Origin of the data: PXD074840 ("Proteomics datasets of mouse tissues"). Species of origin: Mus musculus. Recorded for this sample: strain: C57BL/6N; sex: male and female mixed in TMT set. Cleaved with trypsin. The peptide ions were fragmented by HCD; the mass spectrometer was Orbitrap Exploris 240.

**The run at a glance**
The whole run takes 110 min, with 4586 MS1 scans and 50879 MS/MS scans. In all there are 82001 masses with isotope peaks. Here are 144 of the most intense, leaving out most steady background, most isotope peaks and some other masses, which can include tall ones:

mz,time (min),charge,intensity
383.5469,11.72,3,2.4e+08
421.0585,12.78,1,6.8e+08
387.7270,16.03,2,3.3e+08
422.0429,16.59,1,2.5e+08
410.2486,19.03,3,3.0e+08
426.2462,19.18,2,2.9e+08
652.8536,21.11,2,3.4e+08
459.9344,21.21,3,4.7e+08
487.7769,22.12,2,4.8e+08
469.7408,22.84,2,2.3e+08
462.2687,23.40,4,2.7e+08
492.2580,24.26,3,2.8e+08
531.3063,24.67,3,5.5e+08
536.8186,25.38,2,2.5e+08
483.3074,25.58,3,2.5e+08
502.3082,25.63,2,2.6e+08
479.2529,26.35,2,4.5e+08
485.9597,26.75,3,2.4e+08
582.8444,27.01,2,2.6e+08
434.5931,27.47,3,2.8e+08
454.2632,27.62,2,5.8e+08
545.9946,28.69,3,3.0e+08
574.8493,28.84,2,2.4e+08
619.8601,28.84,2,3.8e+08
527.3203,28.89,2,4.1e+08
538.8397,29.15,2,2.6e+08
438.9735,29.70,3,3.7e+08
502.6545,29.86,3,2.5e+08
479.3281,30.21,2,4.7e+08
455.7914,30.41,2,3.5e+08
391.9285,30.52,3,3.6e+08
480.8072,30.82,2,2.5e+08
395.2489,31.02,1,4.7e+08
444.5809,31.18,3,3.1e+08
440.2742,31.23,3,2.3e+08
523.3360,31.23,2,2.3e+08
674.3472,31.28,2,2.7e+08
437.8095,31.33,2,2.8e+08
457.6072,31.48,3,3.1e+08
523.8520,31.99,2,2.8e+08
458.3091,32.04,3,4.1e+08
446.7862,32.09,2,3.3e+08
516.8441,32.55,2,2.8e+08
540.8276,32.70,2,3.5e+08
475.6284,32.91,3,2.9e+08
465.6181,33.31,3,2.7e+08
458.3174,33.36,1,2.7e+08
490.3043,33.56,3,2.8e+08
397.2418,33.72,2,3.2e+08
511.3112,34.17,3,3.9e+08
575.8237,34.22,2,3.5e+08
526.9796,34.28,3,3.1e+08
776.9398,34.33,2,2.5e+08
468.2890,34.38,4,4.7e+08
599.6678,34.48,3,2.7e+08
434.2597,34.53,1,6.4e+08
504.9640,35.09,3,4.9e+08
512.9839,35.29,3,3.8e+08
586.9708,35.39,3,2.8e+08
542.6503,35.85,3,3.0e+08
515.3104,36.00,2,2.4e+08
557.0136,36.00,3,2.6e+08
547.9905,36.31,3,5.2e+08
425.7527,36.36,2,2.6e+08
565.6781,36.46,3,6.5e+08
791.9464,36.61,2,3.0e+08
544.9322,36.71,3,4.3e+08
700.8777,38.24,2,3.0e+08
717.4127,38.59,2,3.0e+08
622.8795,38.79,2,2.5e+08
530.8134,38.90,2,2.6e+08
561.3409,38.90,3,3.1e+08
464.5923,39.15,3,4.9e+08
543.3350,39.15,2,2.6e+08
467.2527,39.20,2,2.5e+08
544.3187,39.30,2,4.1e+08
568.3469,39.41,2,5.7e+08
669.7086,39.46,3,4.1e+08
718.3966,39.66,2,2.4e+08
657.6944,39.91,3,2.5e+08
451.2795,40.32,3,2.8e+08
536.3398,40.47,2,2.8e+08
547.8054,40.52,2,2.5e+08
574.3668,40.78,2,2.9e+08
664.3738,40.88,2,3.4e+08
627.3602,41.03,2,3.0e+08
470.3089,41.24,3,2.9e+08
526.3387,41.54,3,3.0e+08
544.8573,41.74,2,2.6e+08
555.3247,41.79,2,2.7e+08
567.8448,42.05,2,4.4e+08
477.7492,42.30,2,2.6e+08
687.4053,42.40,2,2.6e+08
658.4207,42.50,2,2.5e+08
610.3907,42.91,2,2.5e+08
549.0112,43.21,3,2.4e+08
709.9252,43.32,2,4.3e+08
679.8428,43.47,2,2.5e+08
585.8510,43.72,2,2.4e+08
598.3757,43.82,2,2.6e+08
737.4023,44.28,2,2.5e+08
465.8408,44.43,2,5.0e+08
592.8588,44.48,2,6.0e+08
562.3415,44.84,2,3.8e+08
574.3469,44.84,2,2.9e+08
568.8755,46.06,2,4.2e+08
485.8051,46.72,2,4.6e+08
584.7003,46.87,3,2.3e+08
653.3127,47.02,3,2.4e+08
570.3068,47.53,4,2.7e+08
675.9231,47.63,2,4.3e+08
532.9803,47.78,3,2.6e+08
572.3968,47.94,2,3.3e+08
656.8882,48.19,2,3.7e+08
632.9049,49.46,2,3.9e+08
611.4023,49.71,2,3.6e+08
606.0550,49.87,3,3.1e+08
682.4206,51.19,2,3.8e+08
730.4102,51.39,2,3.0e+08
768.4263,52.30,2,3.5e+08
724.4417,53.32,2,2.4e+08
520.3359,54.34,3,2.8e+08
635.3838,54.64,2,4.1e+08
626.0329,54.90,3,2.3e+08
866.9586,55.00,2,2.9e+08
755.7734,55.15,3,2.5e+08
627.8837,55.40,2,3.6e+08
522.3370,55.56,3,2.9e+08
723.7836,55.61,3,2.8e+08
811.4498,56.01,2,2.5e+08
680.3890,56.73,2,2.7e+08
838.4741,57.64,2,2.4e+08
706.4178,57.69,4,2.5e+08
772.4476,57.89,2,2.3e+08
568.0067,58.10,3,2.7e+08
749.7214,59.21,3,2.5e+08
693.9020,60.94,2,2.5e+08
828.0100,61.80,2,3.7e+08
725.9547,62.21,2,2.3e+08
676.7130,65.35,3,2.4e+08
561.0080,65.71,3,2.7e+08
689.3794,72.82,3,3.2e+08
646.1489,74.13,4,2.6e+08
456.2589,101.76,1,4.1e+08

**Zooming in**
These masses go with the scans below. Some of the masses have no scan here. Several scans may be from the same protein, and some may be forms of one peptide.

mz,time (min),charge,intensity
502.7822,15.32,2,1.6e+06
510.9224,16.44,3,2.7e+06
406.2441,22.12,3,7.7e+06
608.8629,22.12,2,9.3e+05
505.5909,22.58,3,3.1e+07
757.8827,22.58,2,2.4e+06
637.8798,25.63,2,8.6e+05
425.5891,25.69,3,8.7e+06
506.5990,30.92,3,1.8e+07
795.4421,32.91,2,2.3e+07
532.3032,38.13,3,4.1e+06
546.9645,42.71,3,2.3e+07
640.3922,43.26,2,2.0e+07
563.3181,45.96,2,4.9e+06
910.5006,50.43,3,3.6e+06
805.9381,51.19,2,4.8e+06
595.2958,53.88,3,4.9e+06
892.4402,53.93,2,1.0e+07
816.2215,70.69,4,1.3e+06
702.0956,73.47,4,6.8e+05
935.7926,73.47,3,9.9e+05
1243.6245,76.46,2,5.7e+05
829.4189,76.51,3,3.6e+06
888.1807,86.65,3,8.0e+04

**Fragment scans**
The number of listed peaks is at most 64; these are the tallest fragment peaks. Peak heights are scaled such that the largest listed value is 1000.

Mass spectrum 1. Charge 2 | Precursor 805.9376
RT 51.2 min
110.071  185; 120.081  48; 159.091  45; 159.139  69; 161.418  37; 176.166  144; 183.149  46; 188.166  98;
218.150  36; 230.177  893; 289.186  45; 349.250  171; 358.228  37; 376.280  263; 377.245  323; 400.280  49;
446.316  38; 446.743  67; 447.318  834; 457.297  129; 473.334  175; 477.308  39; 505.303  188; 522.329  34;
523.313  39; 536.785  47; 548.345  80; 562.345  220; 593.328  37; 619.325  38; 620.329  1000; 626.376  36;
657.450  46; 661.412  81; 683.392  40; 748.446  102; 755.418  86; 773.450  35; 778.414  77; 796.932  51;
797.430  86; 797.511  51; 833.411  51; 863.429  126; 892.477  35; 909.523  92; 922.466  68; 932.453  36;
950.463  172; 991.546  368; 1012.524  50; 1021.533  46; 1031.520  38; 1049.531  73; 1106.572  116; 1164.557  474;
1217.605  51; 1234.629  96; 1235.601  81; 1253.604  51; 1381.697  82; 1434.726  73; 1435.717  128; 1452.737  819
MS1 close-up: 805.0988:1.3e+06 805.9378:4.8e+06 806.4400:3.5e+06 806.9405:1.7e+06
First choice: [+229.1629]-FQDWGSVDAK[+229.1629] (90%)
From: Gamma-crystallin C (Crygc, Q61597)
Marked peaks:
120.081: Imm-F
159.091: Imm-W
349.250: a1
376.280: y1
377.245: b1
447.318: y2
477.308: a2
505.303: b2
562.345: y3
620.329: b3
661.412: y4
748.446: y5
796.932: precursor-H2O(2+)
797.430: precursor-NH3(2+)
863.429: b5
922.466: a6
932.453: b6-H2O
950.463: b6
991.546: y7
1021.533: a7
1031.520: b7-H2O
1049.531: b7
1106.572: y8
1164.557: b8
1217.605: y9-NH3
1234.629: y9
1235.601: b9

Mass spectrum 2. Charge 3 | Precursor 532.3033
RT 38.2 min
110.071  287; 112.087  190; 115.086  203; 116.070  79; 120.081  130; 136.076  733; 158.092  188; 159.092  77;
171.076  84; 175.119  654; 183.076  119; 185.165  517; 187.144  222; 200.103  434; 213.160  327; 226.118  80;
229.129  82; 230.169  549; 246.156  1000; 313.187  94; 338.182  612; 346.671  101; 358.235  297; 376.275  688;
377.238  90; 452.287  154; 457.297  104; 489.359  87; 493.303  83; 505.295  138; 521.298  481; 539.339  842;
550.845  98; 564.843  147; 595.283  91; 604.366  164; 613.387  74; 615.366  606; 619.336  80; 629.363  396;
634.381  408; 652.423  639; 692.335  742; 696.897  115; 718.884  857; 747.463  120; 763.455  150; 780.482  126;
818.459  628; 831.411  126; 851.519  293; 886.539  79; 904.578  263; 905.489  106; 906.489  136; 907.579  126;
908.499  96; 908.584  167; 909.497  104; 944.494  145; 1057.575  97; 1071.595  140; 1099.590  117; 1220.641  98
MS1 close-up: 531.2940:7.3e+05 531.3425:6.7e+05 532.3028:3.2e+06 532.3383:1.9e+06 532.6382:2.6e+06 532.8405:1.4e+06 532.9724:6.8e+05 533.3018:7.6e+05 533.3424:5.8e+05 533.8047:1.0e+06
First choice: [+229.1629]-QYLLRPQEYR (99%)
From: Gamma-crystallin C (Crygc, Q61597)
Marked peaks:
112.087: Imm-R-NH3
136.076: Imm-Y
158.092: y1-NH3
175.119: y1
230.169: cleaved tag
338.182: y2
346.671: y5(2+)
358.235: b1
452.287: b5(2+)
493.303: a2
521.298: b2
564.843: b7(2+)
595.283: y4
619.336: y9(2+)
629.363: b8(2+)
634.381: b3
692.335: y5
747.463: b4
831.411: y6-NH3
886.539: b5-NH3
944.494: y7-NH3
1057.575: y8-NH3
1220.641: y9-NH3

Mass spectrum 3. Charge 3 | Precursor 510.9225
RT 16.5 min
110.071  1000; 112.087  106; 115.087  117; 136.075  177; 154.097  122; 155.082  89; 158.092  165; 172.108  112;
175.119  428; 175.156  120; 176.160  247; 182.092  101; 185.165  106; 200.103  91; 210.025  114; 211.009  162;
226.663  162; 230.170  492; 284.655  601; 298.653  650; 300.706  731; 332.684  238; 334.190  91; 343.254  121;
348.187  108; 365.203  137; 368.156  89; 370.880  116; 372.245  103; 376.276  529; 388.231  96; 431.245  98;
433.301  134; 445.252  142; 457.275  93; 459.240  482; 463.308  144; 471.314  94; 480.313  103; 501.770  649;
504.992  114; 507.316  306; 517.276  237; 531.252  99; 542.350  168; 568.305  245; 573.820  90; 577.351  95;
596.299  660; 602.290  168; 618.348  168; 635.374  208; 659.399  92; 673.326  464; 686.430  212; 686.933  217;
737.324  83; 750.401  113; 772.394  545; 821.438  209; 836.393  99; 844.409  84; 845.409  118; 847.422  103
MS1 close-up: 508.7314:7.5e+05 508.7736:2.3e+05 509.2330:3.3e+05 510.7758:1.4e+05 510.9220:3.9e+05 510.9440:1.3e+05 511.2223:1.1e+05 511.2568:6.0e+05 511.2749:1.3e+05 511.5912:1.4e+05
First choice: [+229.1629]-DNHVVAAGSM[+15.9949]ER (90%)
From: Nicotinate-nucleotide pyrophosphorylase [carboxylating] (Qprt, Q91X91)
Marked peaks:
110.071: Imm-H
112.087: Imm-R-NH3
158.092: y1-NH3
175.119: y1
200.103: int. AAG
230.170: cleaved tag
298.653: b3(2+)
348.187: b4(2+)
431.245: a2
459.240: b2
531.252: y5-CH4SO
568.305: a3
596.299: b3
602.290: y6-CH4SO
673.326: y7-CH4SO
737.324: y7
772.394: y8-CH4SO
836.393: y8

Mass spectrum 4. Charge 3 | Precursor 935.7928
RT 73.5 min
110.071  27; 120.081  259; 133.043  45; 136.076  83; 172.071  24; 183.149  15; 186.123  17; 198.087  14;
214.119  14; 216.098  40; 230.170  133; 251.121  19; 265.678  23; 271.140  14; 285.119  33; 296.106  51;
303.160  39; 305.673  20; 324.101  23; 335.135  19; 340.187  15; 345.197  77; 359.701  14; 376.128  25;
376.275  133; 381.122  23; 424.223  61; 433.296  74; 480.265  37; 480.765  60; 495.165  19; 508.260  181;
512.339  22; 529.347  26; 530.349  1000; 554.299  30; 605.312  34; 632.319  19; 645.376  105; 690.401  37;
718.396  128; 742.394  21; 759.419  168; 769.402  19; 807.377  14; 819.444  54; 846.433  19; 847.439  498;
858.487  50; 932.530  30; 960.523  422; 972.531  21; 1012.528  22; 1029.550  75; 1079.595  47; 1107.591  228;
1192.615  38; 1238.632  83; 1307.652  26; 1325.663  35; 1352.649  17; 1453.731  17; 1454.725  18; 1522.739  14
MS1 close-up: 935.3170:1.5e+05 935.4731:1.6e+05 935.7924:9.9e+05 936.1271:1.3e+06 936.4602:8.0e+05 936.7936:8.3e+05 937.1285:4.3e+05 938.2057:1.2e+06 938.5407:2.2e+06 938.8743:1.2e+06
First choice: [+229.1629]-DYPLELFMSQC[+57.0215]YGNVNDPGK[+229.1629] (99%)
From: 2-oxoisovalerate dehydrogenase subunit alpha, mitochondrial (Bckdha, P50136)
Marked peaks:
120.081: Imm-F
133.043: Imm-C(cam)
136.076: Imm-Y
172.071: int. GN
186.123: int. NV-CO
198.087: int. SQ-H2O
214.119: int. NV
216.098: int. SQ
230.170: cleaved tag
265.678: y3(2+)
271.140: int. GNV
296.106: int. C[+57.0215]Y-CO
324.101: int. C[+57.0215]Y
335.135: int. YGN
340.187: int. PLE
345.197: b1
376.128: int. SQC[+57.0215]
376.275: y1
381.122: int. C[+57.0215]YG
433.296: y2
480.265: a2
495.165: int. C[+57.0215]YGN
508.260: b2
512.339: y3-H2O
530.349: y3
605.312: b3
645.376: y4
690.401: a4
718.396: b4
742.394: y5-NH3
759.419: y5
819.444: a5
847.439: b5
858.487: y6
932.530: a6
960.523: b6
972.531: y7
1012.528: y8-NH3
1029.550: y8
1079.595: a7
1107.591: b7
1192.615: y9
1238.632: b8
1307.652: b9-H2O
1325.663: b9
1352.649: y10
1453.731: b10
1454.725: b10 isotope

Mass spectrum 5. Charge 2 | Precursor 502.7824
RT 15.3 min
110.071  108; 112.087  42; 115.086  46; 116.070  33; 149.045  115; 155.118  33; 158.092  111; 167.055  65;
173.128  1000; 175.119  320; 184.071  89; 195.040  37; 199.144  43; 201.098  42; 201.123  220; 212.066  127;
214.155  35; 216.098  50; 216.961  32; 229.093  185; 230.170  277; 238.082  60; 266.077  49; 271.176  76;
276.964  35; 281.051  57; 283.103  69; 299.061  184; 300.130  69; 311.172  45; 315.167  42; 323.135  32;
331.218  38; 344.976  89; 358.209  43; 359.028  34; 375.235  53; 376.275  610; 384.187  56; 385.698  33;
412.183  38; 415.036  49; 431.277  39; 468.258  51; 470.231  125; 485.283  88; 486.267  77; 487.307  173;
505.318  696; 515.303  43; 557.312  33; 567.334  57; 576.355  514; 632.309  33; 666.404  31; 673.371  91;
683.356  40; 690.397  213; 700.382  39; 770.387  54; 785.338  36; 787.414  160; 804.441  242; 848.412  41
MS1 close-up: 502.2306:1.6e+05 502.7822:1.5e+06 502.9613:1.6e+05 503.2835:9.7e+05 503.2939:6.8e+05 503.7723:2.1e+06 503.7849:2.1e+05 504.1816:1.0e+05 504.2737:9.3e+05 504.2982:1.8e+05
First choice: SINNAEK[+229.1629] (98%)
From: Small ribosomal subunit protein uS8 (Rps15a, P62245)
Marked peaks:
173.128: a2
201.098: int. NN-CO
201.123: b2
229.093: int. NN
230.170: cleaved tag
300.130: int. NNA
315.167: b3
376.275: y1
412.183: b4-NH3
487.307: y2-H2O
505.318: y2
576.355: y3
673.371: y4-NH3
690.397: y4
787.414: y5-NH3
804.441: y5

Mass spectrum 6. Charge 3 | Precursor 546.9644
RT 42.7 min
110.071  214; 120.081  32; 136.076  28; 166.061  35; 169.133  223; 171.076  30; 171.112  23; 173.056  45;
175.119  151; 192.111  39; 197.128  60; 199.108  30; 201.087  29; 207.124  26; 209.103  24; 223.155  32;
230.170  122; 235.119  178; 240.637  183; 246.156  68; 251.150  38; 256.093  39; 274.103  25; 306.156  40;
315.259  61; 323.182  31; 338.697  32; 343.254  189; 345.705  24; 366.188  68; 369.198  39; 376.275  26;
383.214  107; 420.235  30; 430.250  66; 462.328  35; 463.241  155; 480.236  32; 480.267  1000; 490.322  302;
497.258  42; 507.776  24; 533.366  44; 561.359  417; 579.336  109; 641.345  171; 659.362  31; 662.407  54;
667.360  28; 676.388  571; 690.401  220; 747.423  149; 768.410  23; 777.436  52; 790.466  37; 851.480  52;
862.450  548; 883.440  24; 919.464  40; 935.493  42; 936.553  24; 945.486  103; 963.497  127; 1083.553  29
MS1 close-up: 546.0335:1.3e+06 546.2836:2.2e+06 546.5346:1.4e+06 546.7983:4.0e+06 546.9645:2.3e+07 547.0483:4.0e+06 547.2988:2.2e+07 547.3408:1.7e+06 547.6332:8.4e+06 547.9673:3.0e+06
First choice: [+229.1629]-LFAEGDTPVPHAR (99%)
From: Nicotinate-nucleotide pyrophosphorylase [carboxylating] (Qprt, Q91X91)
Marked peaks:
110.071: Imm-H
120.081: Imm-F
169.133: int. PV-CO
171.112: int. TP-CO
173.056: int. GD
175.119: y1
192.111: y3(2+)
197.128: int. PV
199.108: int. TP
201.087: int. AE
207.124: int. PH-CO
209.103: int. HA
230.170: cleaved tag
235.119: int. PH
240.637: y4(2+)
246.156: y2
256.093: int. GDT-H2O
274.103: int. GDT
306.156: int. PHA
315.259: a1
338.697: y6(2+)
343.254: b1
366.188: y3-NH3
383.214: y3
462.328: a2
463.241: y4-NH3
480.267: y4
490.322: b2
533.366: a3
561.359: b3
579.336: y5
659.362: y6-NH3
662.407: a4
676.388: y6
690.401: b4
747.423: b5
777.436: y7
862.450: b6
945.486: b7-H2O
963.497: b7

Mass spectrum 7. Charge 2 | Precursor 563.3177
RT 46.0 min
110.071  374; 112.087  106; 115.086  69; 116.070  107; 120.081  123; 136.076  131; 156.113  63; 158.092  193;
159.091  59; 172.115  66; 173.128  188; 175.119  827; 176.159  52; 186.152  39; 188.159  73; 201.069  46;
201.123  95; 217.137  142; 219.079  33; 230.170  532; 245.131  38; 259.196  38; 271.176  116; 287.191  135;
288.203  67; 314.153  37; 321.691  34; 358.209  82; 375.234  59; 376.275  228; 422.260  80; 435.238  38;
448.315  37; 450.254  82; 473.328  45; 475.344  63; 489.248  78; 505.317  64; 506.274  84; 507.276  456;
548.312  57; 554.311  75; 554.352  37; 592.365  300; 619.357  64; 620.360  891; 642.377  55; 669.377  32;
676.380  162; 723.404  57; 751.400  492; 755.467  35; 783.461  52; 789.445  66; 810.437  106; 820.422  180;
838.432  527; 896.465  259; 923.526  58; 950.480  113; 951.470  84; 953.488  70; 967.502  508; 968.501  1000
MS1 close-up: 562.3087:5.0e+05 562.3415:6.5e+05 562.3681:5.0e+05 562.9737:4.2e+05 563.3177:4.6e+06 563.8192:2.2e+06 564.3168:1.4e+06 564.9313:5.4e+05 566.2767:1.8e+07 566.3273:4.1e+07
First choice: [+229.1629]-GYGIMSIR (99%)
From: a variant or close relative of 2-oxoisovalerate dehydrogenase subunit alpha, mitochondrial (Bckdha, P50136)
Marked peaks:
112.087: Imm-R-NH3
136.076: Imm-Y
158.092: y1-NH3
173.128: int. SI-CO
175.119: y1
201.069: int. MS-H2O
201.123: int. SI
217.137: int. IM-CO
219.079: int. MS
230.170: cleaved tag
245.131: int. IM
259.196: a1
271.176: y2-NH3
287.191: b1
288.203: y2
358.209: y3-NH3
375.234: y3
422.260: a2
450.254: b2
489.248: y4-NH3
506.274: y4
507.276: b3
554.311: precursor-H2O(2+)
592.365: a4
619.357: y5
620.360: b4
676.380: y6
723.404: a5
751.400: b5
810.437: a6
820.422: b6-H2O
838.432: b6

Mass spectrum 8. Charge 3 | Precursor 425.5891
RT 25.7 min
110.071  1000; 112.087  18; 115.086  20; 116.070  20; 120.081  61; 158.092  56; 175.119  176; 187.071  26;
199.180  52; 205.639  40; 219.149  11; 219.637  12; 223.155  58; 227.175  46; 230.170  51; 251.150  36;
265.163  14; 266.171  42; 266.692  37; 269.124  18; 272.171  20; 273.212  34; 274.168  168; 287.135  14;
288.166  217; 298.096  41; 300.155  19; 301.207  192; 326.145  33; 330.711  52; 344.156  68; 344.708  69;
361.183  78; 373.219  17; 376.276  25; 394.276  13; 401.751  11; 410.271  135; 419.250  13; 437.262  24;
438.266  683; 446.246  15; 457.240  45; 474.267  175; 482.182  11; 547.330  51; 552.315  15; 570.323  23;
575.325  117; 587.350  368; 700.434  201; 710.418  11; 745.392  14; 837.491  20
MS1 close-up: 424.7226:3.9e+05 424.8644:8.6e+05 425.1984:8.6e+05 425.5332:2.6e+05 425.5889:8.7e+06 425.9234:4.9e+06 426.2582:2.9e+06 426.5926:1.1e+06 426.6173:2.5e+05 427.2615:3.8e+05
First choice: [+229.1629]-AHHLLLGER (99%)
From: Nicotinate-nucleotide pyrophosphorylase [carboxylating] (Qprt, Q91X91)
Marked peaks:
110.071: Imm-H
112.087: Imm-R-NH3
158.092: y1-NH3
175.119: y1
187.071: int. GE
199.180: int. LL-CO
219.637: b2(2+)
223.155: int. HL-CO
227.175: int. LL
230.170: cleaved tag
251.150: int. HL
273.212: a1
287.135: y2-NH3
288.166: b3(2+)
300.155: int. LGE
301.207: b1
344.156: y3-NH3
344.708: b4(2+)
361.183: y3
410.271: a2
419.250: y7(2+)
438.266: b2
457.240: y4-NH3
474.267: y4
547.330: a3
570.323: y5-NH3
575.325: b3
587.350: y5
700.434: y6
837.491: y7

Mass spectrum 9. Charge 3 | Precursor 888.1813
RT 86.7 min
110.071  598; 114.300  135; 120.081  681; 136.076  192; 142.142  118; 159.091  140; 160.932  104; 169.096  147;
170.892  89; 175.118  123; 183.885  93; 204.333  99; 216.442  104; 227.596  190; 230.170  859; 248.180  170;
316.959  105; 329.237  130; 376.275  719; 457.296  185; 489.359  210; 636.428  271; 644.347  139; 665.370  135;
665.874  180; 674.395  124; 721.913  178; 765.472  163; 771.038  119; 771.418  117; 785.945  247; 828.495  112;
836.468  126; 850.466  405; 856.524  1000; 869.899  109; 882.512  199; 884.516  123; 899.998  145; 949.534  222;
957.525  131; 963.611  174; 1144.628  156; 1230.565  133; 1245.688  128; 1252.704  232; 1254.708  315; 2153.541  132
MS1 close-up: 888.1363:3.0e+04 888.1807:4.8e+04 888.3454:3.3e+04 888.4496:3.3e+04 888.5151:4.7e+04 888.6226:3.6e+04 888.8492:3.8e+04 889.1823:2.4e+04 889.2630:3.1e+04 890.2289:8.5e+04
First choice: [+229.1629]-GVEEAK[+229.1629]QELQEVVEFLK[+229.1629] (98%)
From: ATP-dependent zinc metalloprotease YME1L1 (Yme1l1, O88967)
Marked peaks:
120.081: Imm-F
230.170: cleaved tag
376.275: y1
489.359: y2
636.428: y3
644.347: b4
665.370: b8(2+)
665.874: b8(2+) isotope
721.913: b9(2+)
765.472: y4
785.945: b10(2+)
850.466: b11(2+)
882.512: precursor-NH3(3+)
899.998: b12(2+)
949.534: b13(2+)
963.611: y6

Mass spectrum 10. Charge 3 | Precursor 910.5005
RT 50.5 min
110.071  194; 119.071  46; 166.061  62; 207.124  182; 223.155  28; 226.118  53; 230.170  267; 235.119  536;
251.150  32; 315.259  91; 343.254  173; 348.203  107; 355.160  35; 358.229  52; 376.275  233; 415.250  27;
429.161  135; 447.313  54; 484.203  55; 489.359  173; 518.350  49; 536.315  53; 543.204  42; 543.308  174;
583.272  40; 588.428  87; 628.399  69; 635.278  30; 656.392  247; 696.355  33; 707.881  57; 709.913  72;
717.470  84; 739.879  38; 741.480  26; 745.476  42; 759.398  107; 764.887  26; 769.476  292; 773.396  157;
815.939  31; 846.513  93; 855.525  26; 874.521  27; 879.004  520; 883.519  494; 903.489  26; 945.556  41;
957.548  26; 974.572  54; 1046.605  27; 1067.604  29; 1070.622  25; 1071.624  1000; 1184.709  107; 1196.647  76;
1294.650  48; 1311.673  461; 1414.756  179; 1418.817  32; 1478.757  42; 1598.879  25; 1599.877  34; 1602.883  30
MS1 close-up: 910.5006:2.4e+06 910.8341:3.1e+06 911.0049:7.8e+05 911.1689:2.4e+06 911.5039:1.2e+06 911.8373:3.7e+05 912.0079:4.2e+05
First choice: [+229.1629]-QGQIINPSEDPHLPQEEVLK[+229.1629] (99%)
From: 2-oxoisovalerate dehydrogenase subunit alpha, mitochondrial (Bckdha, P50136)
Marked peaks:
110.071: Imm-H
207.124: int. PH-CO
223.155: int. HL-CO
226.118: int. PQ
230.170: cleaved tag
235.119: int. PH
251.150: int. HL
348.203: int. PHL
355.160: int. PQE
358.229: b1
376.275: y1
415.250: b2
429.161: int. PSED
484.203: int. PQEE
489.359: y2
536.315: y7(2+)
543.308: b3
583.272: int. PQEEV
588.428: y3
628.399: a4
656.392: b4
696.355: int. PQEEVL
709.913: y10(2+)
717.470: y4
741.480: a5
764.887: b12-NH3(2+)
769.476: b5
773.396: b12(2+)
846.513: y5
855.525: a6
883.519: b6
957.548: y6-NH3
974.572: y6
1067.604: b8
1071.624: y7
1184.709: y8
1196.647: b9
1294.650: b10-NH3
1311.673: b10
1418.817: y10

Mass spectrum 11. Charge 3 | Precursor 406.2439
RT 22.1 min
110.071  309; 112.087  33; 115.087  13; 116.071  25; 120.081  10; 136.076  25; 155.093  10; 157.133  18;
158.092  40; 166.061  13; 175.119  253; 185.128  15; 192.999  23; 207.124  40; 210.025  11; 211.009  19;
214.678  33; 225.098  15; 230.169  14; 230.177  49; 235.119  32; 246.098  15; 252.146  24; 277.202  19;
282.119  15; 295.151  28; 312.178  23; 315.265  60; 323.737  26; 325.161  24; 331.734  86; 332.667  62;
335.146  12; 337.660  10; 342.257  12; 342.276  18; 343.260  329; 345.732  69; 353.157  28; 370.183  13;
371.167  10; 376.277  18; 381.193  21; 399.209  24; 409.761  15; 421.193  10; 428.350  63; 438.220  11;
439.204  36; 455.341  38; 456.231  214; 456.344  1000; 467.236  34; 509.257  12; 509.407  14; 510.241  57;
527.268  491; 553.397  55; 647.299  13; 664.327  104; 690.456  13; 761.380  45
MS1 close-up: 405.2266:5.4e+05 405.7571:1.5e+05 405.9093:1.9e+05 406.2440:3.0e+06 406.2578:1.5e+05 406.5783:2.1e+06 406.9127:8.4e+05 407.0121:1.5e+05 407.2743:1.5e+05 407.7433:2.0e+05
First choice: [+229.1629]-LIPHAGSHR (90%)
From: Gamma-crystallin C (Crygc, Q61597) (or a close relative)
Marked peaks:
110.071: Imm-H
112.087: Imm-R-NH3
158.092: y1-NH3
175.119: y1
207.124: int. PH-CO
225.098: int. SH
230.169: cleaved tag
235.119: int. PH
282.119: int. GSH
295.151: y2-NH3
312.178: y2
332.667: y6(2+)
345.732: b4(2+)
353.157: int. HAGS
381.193: y7(2+)
399.209: y3
409.761: b6(2+)
438.220: y4-H2O
439.204: y4-NH3
456.231: y4
509.257: y5-H2O
510.241: y5-NH3
527.268: y5
647.299: y6-NH3
664.327: y6
690.456: b4
761.380: y7

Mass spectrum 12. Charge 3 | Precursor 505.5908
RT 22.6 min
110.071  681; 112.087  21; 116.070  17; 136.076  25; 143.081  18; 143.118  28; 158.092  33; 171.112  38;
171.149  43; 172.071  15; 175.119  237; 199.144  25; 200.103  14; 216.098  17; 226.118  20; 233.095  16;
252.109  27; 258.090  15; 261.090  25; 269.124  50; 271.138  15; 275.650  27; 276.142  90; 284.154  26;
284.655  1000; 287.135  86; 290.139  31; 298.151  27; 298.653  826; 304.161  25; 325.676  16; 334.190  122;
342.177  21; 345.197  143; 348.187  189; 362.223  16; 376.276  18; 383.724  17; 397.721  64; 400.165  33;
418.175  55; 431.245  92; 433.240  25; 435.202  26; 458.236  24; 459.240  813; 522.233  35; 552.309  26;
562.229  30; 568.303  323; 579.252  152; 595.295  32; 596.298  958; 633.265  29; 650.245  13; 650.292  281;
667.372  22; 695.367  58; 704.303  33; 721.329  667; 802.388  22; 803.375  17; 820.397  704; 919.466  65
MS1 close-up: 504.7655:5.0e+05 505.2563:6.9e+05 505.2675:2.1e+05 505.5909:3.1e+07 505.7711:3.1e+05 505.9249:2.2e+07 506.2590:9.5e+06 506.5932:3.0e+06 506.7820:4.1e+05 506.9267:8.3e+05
Against scan 3, the neutral mass is about 16.00 Da lighter. Shared peaks include that scan's b2, b3, b3(2+), b4(2+) and y1. Moved by the same mass: scan 3's y7 to 721.329, y8 to 820.397.
First choice: [+229.1629]-DNHVVAAGSMER (99%)
From: Nicotinate-nucleotide pyrophosphorylase [carboxylating] (Qprt, Q91X91)
Marked peaks:
110.071: Imm-H
112.087: Imm-R-NH3
143.081: int. AA
143.118: int. VA-CO
158.092: y1-NH3
171.112: int. VA
171.149: int. VV-CO
175.119: y1
199.144: int. VV
200.103: int. AAG
216.098: int. AGS
233.095: int. ME-CO
252.109: int. NH
261.090: int. ME
287.135: y2-NH3
290.139: b3-NH3(2+)
298.653: b3(2+)
304.161: y2
345.197: b1
348.187: b4(2+)
397.721: b5(2+)
418.175: y3-NH3
431.245: a2
433.240: b6(2+)
435.202: y3
459.240: b2
522.233: y4
562.229: y5-NH3
568.303: a3
579.252: y5
596.298: b3
633.265: y6-NH3
650.292: y6
667.372: a4
695.367: b4
704.303: y7-NH3
721.329: y7
802.388: y8-H2O
803.375: y8-NH3
820.397: y8
919.466: y9

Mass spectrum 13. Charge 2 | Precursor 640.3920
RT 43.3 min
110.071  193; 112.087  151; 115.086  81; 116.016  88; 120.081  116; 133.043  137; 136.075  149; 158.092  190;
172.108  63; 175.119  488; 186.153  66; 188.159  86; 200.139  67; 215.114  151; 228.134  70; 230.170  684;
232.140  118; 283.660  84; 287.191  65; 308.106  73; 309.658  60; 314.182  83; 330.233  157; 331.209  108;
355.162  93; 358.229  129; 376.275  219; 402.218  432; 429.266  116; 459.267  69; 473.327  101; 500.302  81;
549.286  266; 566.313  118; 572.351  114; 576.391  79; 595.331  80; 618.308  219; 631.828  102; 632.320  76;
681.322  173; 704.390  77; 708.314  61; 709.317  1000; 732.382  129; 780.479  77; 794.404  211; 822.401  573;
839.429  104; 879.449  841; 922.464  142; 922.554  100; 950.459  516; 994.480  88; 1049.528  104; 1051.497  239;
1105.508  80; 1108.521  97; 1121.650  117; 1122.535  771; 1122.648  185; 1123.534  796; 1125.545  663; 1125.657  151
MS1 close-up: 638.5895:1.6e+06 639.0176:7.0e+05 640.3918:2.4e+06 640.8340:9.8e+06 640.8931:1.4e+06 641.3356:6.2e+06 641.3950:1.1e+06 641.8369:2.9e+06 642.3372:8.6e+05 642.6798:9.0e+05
First choice: [+229.1629]-QAAGFSLK[+229.1629] (90%)
From: Nicotinate-nucleotide pyrophosphorylase [carboxylating] (Qprt, Q91X91)
Marked peaks:
120.081: Imm-F
230.170: cleaved tag
330.233: a1
358.229: b1
376.275: y1
429.266: b2
500.302: b3
576.391: y3
704.390: b5
780.479: y5
922.554: y7
Probable second peptide in the scan: [+229.1629]-GDFC[+57.0215]IQVGR (2+, m/z 640.83): y1 175.119, y2 232.140, y3 331.209, b2 402.218, y4 459.267, b3 549.286, y5 572.351, b4 709.317, y6 732.382, b5 822.401, y7 879.449, b6 950.459, y8 994.480, b7 1049.528

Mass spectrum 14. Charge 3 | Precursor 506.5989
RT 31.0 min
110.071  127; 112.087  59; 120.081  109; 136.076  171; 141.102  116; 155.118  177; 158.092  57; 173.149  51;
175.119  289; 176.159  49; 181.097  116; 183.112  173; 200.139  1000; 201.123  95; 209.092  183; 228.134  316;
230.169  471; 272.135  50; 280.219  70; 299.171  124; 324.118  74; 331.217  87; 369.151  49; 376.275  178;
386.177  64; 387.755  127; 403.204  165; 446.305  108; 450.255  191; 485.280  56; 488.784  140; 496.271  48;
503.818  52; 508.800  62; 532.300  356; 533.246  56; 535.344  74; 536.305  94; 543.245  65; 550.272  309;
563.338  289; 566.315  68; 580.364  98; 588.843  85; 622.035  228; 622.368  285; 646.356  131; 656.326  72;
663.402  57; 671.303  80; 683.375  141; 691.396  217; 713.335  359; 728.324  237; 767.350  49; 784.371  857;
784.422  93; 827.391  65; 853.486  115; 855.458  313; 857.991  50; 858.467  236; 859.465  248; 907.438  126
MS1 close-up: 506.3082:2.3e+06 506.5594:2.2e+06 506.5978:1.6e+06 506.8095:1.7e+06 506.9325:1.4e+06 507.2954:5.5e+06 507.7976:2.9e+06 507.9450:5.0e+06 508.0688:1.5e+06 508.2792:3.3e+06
First choice: [+229.1629]-YGLQVGGAAC[+57.0215]HR (99%)
From: Nicotinate-nucleotide pyrophosphorylase [carboxylating] (Qprt, Q91X91)
Marked peaks:
110.071: Imm-H
112.087: Imm-R-NH3
136.076: Imm-Y
158.092: y1-NH3
175.119: y1
230.169: cleaved tag
450.255: b2
535.344: a3
543.245: y4
563.338: b3
663.402: a4
671.303: y6
691.396: b4
728.324: y7
827.391: y8

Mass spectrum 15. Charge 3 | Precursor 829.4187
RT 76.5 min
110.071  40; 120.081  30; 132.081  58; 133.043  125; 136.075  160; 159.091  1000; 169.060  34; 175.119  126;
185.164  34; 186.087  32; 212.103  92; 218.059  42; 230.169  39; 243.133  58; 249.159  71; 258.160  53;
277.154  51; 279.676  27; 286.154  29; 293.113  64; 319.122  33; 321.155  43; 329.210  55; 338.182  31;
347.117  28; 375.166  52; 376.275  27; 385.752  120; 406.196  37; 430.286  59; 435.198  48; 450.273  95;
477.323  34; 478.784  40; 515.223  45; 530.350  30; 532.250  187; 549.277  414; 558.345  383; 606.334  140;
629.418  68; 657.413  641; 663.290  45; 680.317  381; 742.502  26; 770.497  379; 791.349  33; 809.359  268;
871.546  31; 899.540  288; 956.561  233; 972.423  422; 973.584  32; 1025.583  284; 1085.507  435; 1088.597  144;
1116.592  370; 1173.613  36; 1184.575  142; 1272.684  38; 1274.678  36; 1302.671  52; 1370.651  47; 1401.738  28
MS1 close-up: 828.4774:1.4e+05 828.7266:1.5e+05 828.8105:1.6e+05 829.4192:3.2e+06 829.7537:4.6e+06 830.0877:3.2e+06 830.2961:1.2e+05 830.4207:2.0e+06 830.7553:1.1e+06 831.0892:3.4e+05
First choice: [+229.1629]-SLQVLEGC[+57.0215]WVLYEMPNYR (99%)
From: Gamma-crystallin C (Crygc, Q61597)
Marked peaks:
133.043: Imm-C(cam)
136.075: Imm-Y
159.091: Imm-W
175.119: y1
212.103: int. PN
218.059: int. GC[+57.0215]
230.169: cleaved tag
243.133: int. LE
249.159: int. LY-CO
258.160: int. WV-CO
277.154: int. LY
286.154: int. WV
293.113: int. YE
319.122: int. C[+57.0215]W-CO
321.155: y2-NH3
338.182: y2
347.117: int. C[+57.0215]W
375.166: int. PNY
406.196: int. LYE
430.286: b2
435.198: y3-NH3
530.350: a3
532.250: y4-NH3
549.277: y4
558.345: b3
629.418: a4
657.413: b4
663.290: y5-NH3
680.317: y5
742.502: a5
770.497: b5
791.349: y6-H2O
809.359: y6
871.546: a6
899.540: b6
956.561: b7
972.423: y7
1085.507: y8
1088.597: a8
1116.592: b8
1184.575: y9
1274.678: a9
1302.671: b9
1370.651: y10
1401.738: b10

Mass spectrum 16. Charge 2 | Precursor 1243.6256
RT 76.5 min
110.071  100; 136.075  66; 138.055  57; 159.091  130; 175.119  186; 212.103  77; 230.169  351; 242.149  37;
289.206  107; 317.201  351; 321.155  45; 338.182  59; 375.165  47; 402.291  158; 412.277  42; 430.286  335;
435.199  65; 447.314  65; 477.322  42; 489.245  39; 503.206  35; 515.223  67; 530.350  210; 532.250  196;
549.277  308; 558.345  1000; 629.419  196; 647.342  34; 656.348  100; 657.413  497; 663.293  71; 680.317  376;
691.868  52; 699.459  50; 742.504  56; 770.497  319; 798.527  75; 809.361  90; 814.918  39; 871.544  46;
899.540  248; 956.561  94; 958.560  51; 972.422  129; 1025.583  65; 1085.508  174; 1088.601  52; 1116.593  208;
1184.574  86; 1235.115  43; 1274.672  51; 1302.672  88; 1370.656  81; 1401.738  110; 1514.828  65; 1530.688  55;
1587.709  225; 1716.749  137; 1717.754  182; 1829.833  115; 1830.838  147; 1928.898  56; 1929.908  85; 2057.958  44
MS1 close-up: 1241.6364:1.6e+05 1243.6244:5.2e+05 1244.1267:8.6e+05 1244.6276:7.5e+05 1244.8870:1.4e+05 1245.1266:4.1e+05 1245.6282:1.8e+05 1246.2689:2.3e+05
Same neutral mass as scan 15, in a different charge state and at about the same time. Shared peaks include scan 15's y2, y4, y5, y6, y7, y8, y9 and y10.
First choice: [+229.1629]-SLQVLEGC[+57.0215]WVLYEMPNYR (99%)
From: Gamma-crystallin C (Crygc, Q61597)
Marked peaks:
136.075: Imm-Y
159.091: Imm-W
175.119: y1
212.103: int. PN
230.169: cleaved tag
242.149: int. LQ
289.206: a1
317.201: b1
321.155: y2-NH3
338.182: y2
375.165: int. PNY
402.291: a2
412.277: b2-H2O
430.286: b2
435.199: y3-NH3
503.206: int. GC[+57.0215]WV
530.350: a3
532.250: y4-NH3
549.277: y4
558.345: b3
629.419: a4
657.413: b4
663.293: y5-NH3
680.317: y5
742.504: a5
770.497: b5
809.361: y6
871.544: a6
899.540: b6
956.561: b7
972.422: y7
1085.508: y8
1088.601: a8
1116.593: b8
1184.574: y9
1235.115: precursor-NH3(2+)
1274.672: a9
1302.672: b9
1370.656: y10
1401.738: b10
1514.828: b11
1530.688: y11
1587.709: y12
1716.749: y13
1717.754: y13 isotope
1829.833: y14
1830.838: y14 isotope
1928.898: y15
1929.908: y15 isotope

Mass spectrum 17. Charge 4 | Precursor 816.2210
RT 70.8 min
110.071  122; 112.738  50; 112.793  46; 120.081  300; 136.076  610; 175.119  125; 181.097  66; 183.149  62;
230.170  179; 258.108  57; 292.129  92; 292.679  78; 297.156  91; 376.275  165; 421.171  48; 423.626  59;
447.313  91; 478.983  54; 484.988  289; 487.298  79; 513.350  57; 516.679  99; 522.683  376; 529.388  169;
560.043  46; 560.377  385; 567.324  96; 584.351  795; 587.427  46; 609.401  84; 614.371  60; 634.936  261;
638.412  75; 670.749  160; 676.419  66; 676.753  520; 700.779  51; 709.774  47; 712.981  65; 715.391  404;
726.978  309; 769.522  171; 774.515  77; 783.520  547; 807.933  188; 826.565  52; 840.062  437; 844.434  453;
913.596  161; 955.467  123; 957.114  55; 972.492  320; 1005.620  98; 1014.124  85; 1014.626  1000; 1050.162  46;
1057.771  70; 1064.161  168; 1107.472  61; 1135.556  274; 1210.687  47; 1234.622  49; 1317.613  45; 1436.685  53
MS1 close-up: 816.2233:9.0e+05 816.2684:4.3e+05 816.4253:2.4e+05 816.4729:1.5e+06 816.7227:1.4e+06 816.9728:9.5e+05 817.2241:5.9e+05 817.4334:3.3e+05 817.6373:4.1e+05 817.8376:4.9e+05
First choice: [+229.1629]-K[+229.1629]LK[+229.1629]PNPSLLFSDVYQEMPAQLR (99%)
From: 2-oxoisovalerate dehydrogenase subunit alpha, mitochondrial (Bckdha, P50136)
Marked peaks:
120.081: Imm-F
136.076: Imm-Y
175.119: y1
230.170: cleaved tag
258.108: int. QE
292.129: int. YQ
292.679: y5(2+)
297.156: int. PAQ
421.171: int. YQE
423.626: b5(3+)
484.988: b7(3+)
487.298: y4
522.683: b8(3+)
529.388: b3(2+)
560.377: b9(3+)
567.324: y5-NH3
584.351: y5
587.427: b1
609.401: b10(3+)
634.936: b5(2+)
638.412: b11(3+)
676.753: b12(3+)
709.774: b13(3+)
715.391: y6
726.978: b7(2+)
774.515: b8-H2O(2+)
783.520: b8(2+)
840.062: b9(2+)
844.434: y7
913.596: b10(2+)
955.467: y8-NH3
957.114: b11(2+)
972.492: y8
1005.620: b12-H2O(2+)
1014.626: b12(2+)
1057.771: b3
1064.161: b13(2+)
1135.556: y9
1234.622: y10
1436.685: y12

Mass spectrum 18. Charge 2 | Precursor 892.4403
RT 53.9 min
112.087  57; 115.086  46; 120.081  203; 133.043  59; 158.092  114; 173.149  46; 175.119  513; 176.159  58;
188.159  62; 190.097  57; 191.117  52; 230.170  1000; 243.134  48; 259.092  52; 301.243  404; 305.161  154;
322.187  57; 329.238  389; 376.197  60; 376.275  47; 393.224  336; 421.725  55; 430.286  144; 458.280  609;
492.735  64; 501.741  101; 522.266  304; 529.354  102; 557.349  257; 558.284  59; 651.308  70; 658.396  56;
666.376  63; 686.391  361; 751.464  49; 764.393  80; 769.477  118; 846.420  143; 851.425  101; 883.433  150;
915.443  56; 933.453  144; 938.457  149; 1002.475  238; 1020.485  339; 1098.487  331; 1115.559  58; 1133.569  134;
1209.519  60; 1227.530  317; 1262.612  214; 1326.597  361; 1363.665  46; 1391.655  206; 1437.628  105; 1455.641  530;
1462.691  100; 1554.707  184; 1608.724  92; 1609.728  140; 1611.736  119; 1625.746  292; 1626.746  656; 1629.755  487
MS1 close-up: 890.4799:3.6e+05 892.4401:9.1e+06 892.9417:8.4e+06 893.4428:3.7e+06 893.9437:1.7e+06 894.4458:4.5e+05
First choice: [+229.1629]-VEVEC[+57.0215]SSLEEAFR (99%)
From: Nicotinate-nucleotide pyrophosphorylase [carboxylating] (Qprt, Q91X91)
Marked peaks:
112.087: Imm-R-NH3
120.081: Imm-F
133.043: Imm-C(cam)
158.092: y1-NH3
175.119: y1
230.170: cleaved tag
243.134: int. LE
259.092: int. EE
301.243: a1
305.161: y2-NH3
322.187: y2
329.238: b1
376.197: y3-NH3
393.224: y3
430.286: a2
458.280: b2
522.266: y4
529.354: a3
557.349: b3
651.308: y5
658.396: a4
686.391: b4
764.393: y6
846.420: b5
851.425: y7
883.433: precursor-H2O(2+)
915.443: b6-H2O
933.453: b6
938.457: y8
1002.475: b7-H2O
1020.485: b7
1098.487: y9
1115.559: b8-H2O
1133.569: b8
1209.519: y10-H2O
1227.530: y10
1262.612: b9
1326.597: y11
1363.665: a10
1391.655: b10
1437.628: y12-H2O
1455.641: y12
1462.691: b11

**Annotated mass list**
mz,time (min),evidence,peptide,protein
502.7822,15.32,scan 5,SINNAEK[+229.1629],Rps15a
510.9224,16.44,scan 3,[+229.1629]-DNHVVAAGSM[+15.9949]ER,Qprt
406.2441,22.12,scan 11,[+229.1629]-LIPHAGSHR,Crygc (or a close relative)
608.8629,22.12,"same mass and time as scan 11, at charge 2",[+229.1629]-LIPHAGSHR,Crygc (or a close relative)
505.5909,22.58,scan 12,[+229.1629]-DNHVVAAGSMER,Qprt
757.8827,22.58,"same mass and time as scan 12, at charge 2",[+229.1629]-DNHVVAAGSMER,Qprt
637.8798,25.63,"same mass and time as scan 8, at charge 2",[+229.1629]-AHHLLLGER,Qprt
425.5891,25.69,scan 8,[+229.1629]-AHHLLLGER,Qprt
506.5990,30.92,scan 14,[+229.1629]-YGLQVGGAAC[+57.0215]HR,Qprt
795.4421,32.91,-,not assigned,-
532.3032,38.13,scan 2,[+229.1629]-QYLLRPQEYR,Crygc
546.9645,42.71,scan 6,[+229.1629]-LFAEGDTPVPHAR,Qprt
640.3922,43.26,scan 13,[+229.1629]-QAAGFSLK[+229.1629],Qprt
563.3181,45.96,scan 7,[+229.1629]-GYGIMSIR,a variant or close relative of Bckdha
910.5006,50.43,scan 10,[+229.1629]-QGQIINPSEDPHLPQEEVLK[+229.1629],Bckdha
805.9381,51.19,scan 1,[+229.1629]-FQDWGSVDAK[+229.1629],Crygc
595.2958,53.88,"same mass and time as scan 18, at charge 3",[+229.1629]-VEVEC[+57.0215]SSLEEAFR,Qprt
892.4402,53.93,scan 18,[+229.1629]-VEVEC[+57.0215]SSLEEAFR,Qprt
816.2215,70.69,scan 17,[+229.1629]-K[+229.1629]LK[+229.1629]PNPSLLFSDVYQEMPAQLR,Bckdha
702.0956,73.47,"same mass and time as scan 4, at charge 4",[+229.1629]-DYPLELFMSQC[+57.0215]YGNVNDPGK[+229.1629],Bckdha
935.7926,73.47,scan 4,[+229.1629]-DYPLELFMSQC[+57.0215]YGNVNDPGK[+229.1629],Bckdha
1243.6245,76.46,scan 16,[+229.1629]-SLQVLEGC[+57.0215]WVLYEMPNYR,Crygc
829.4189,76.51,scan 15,[+229.1629]-SLQVLEGC[+57.0215]WVLYEMPNYR,Crygc
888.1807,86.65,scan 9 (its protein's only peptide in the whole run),[+229.1629]-GVEEAK[+229.1629]QELQEVVEFLK[+229.1629],Yme1l1 (rests on one peptide)

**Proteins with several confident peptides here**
- Scans 1, 2, 11, 15 and 16: 4 peptides of Gamma-crystallin C (Crygc, Q61597). These scans cover residues 81-89, 123-140, 143-152 and 154-163 of its 174 residues. 1 of the peptides could also come from a close relative.
- Scans 3, 6, 8, 12, 13, 14 and 18: 6 peptides of Nicotinate-nucleotide pyrophosphorylase [carboxylating] (Qprt, Q91X91). These scans cover residues 94-102, 150-161, 172-183, 190-210 and 285-297 of its 299 residues.
- Scans 4, 7, 10 and 17: 4 peptides of 2-oxoisovalerate dehydrogenase subunit alpha, mitochondrial (Bckdha, P50136) or of its close relatives.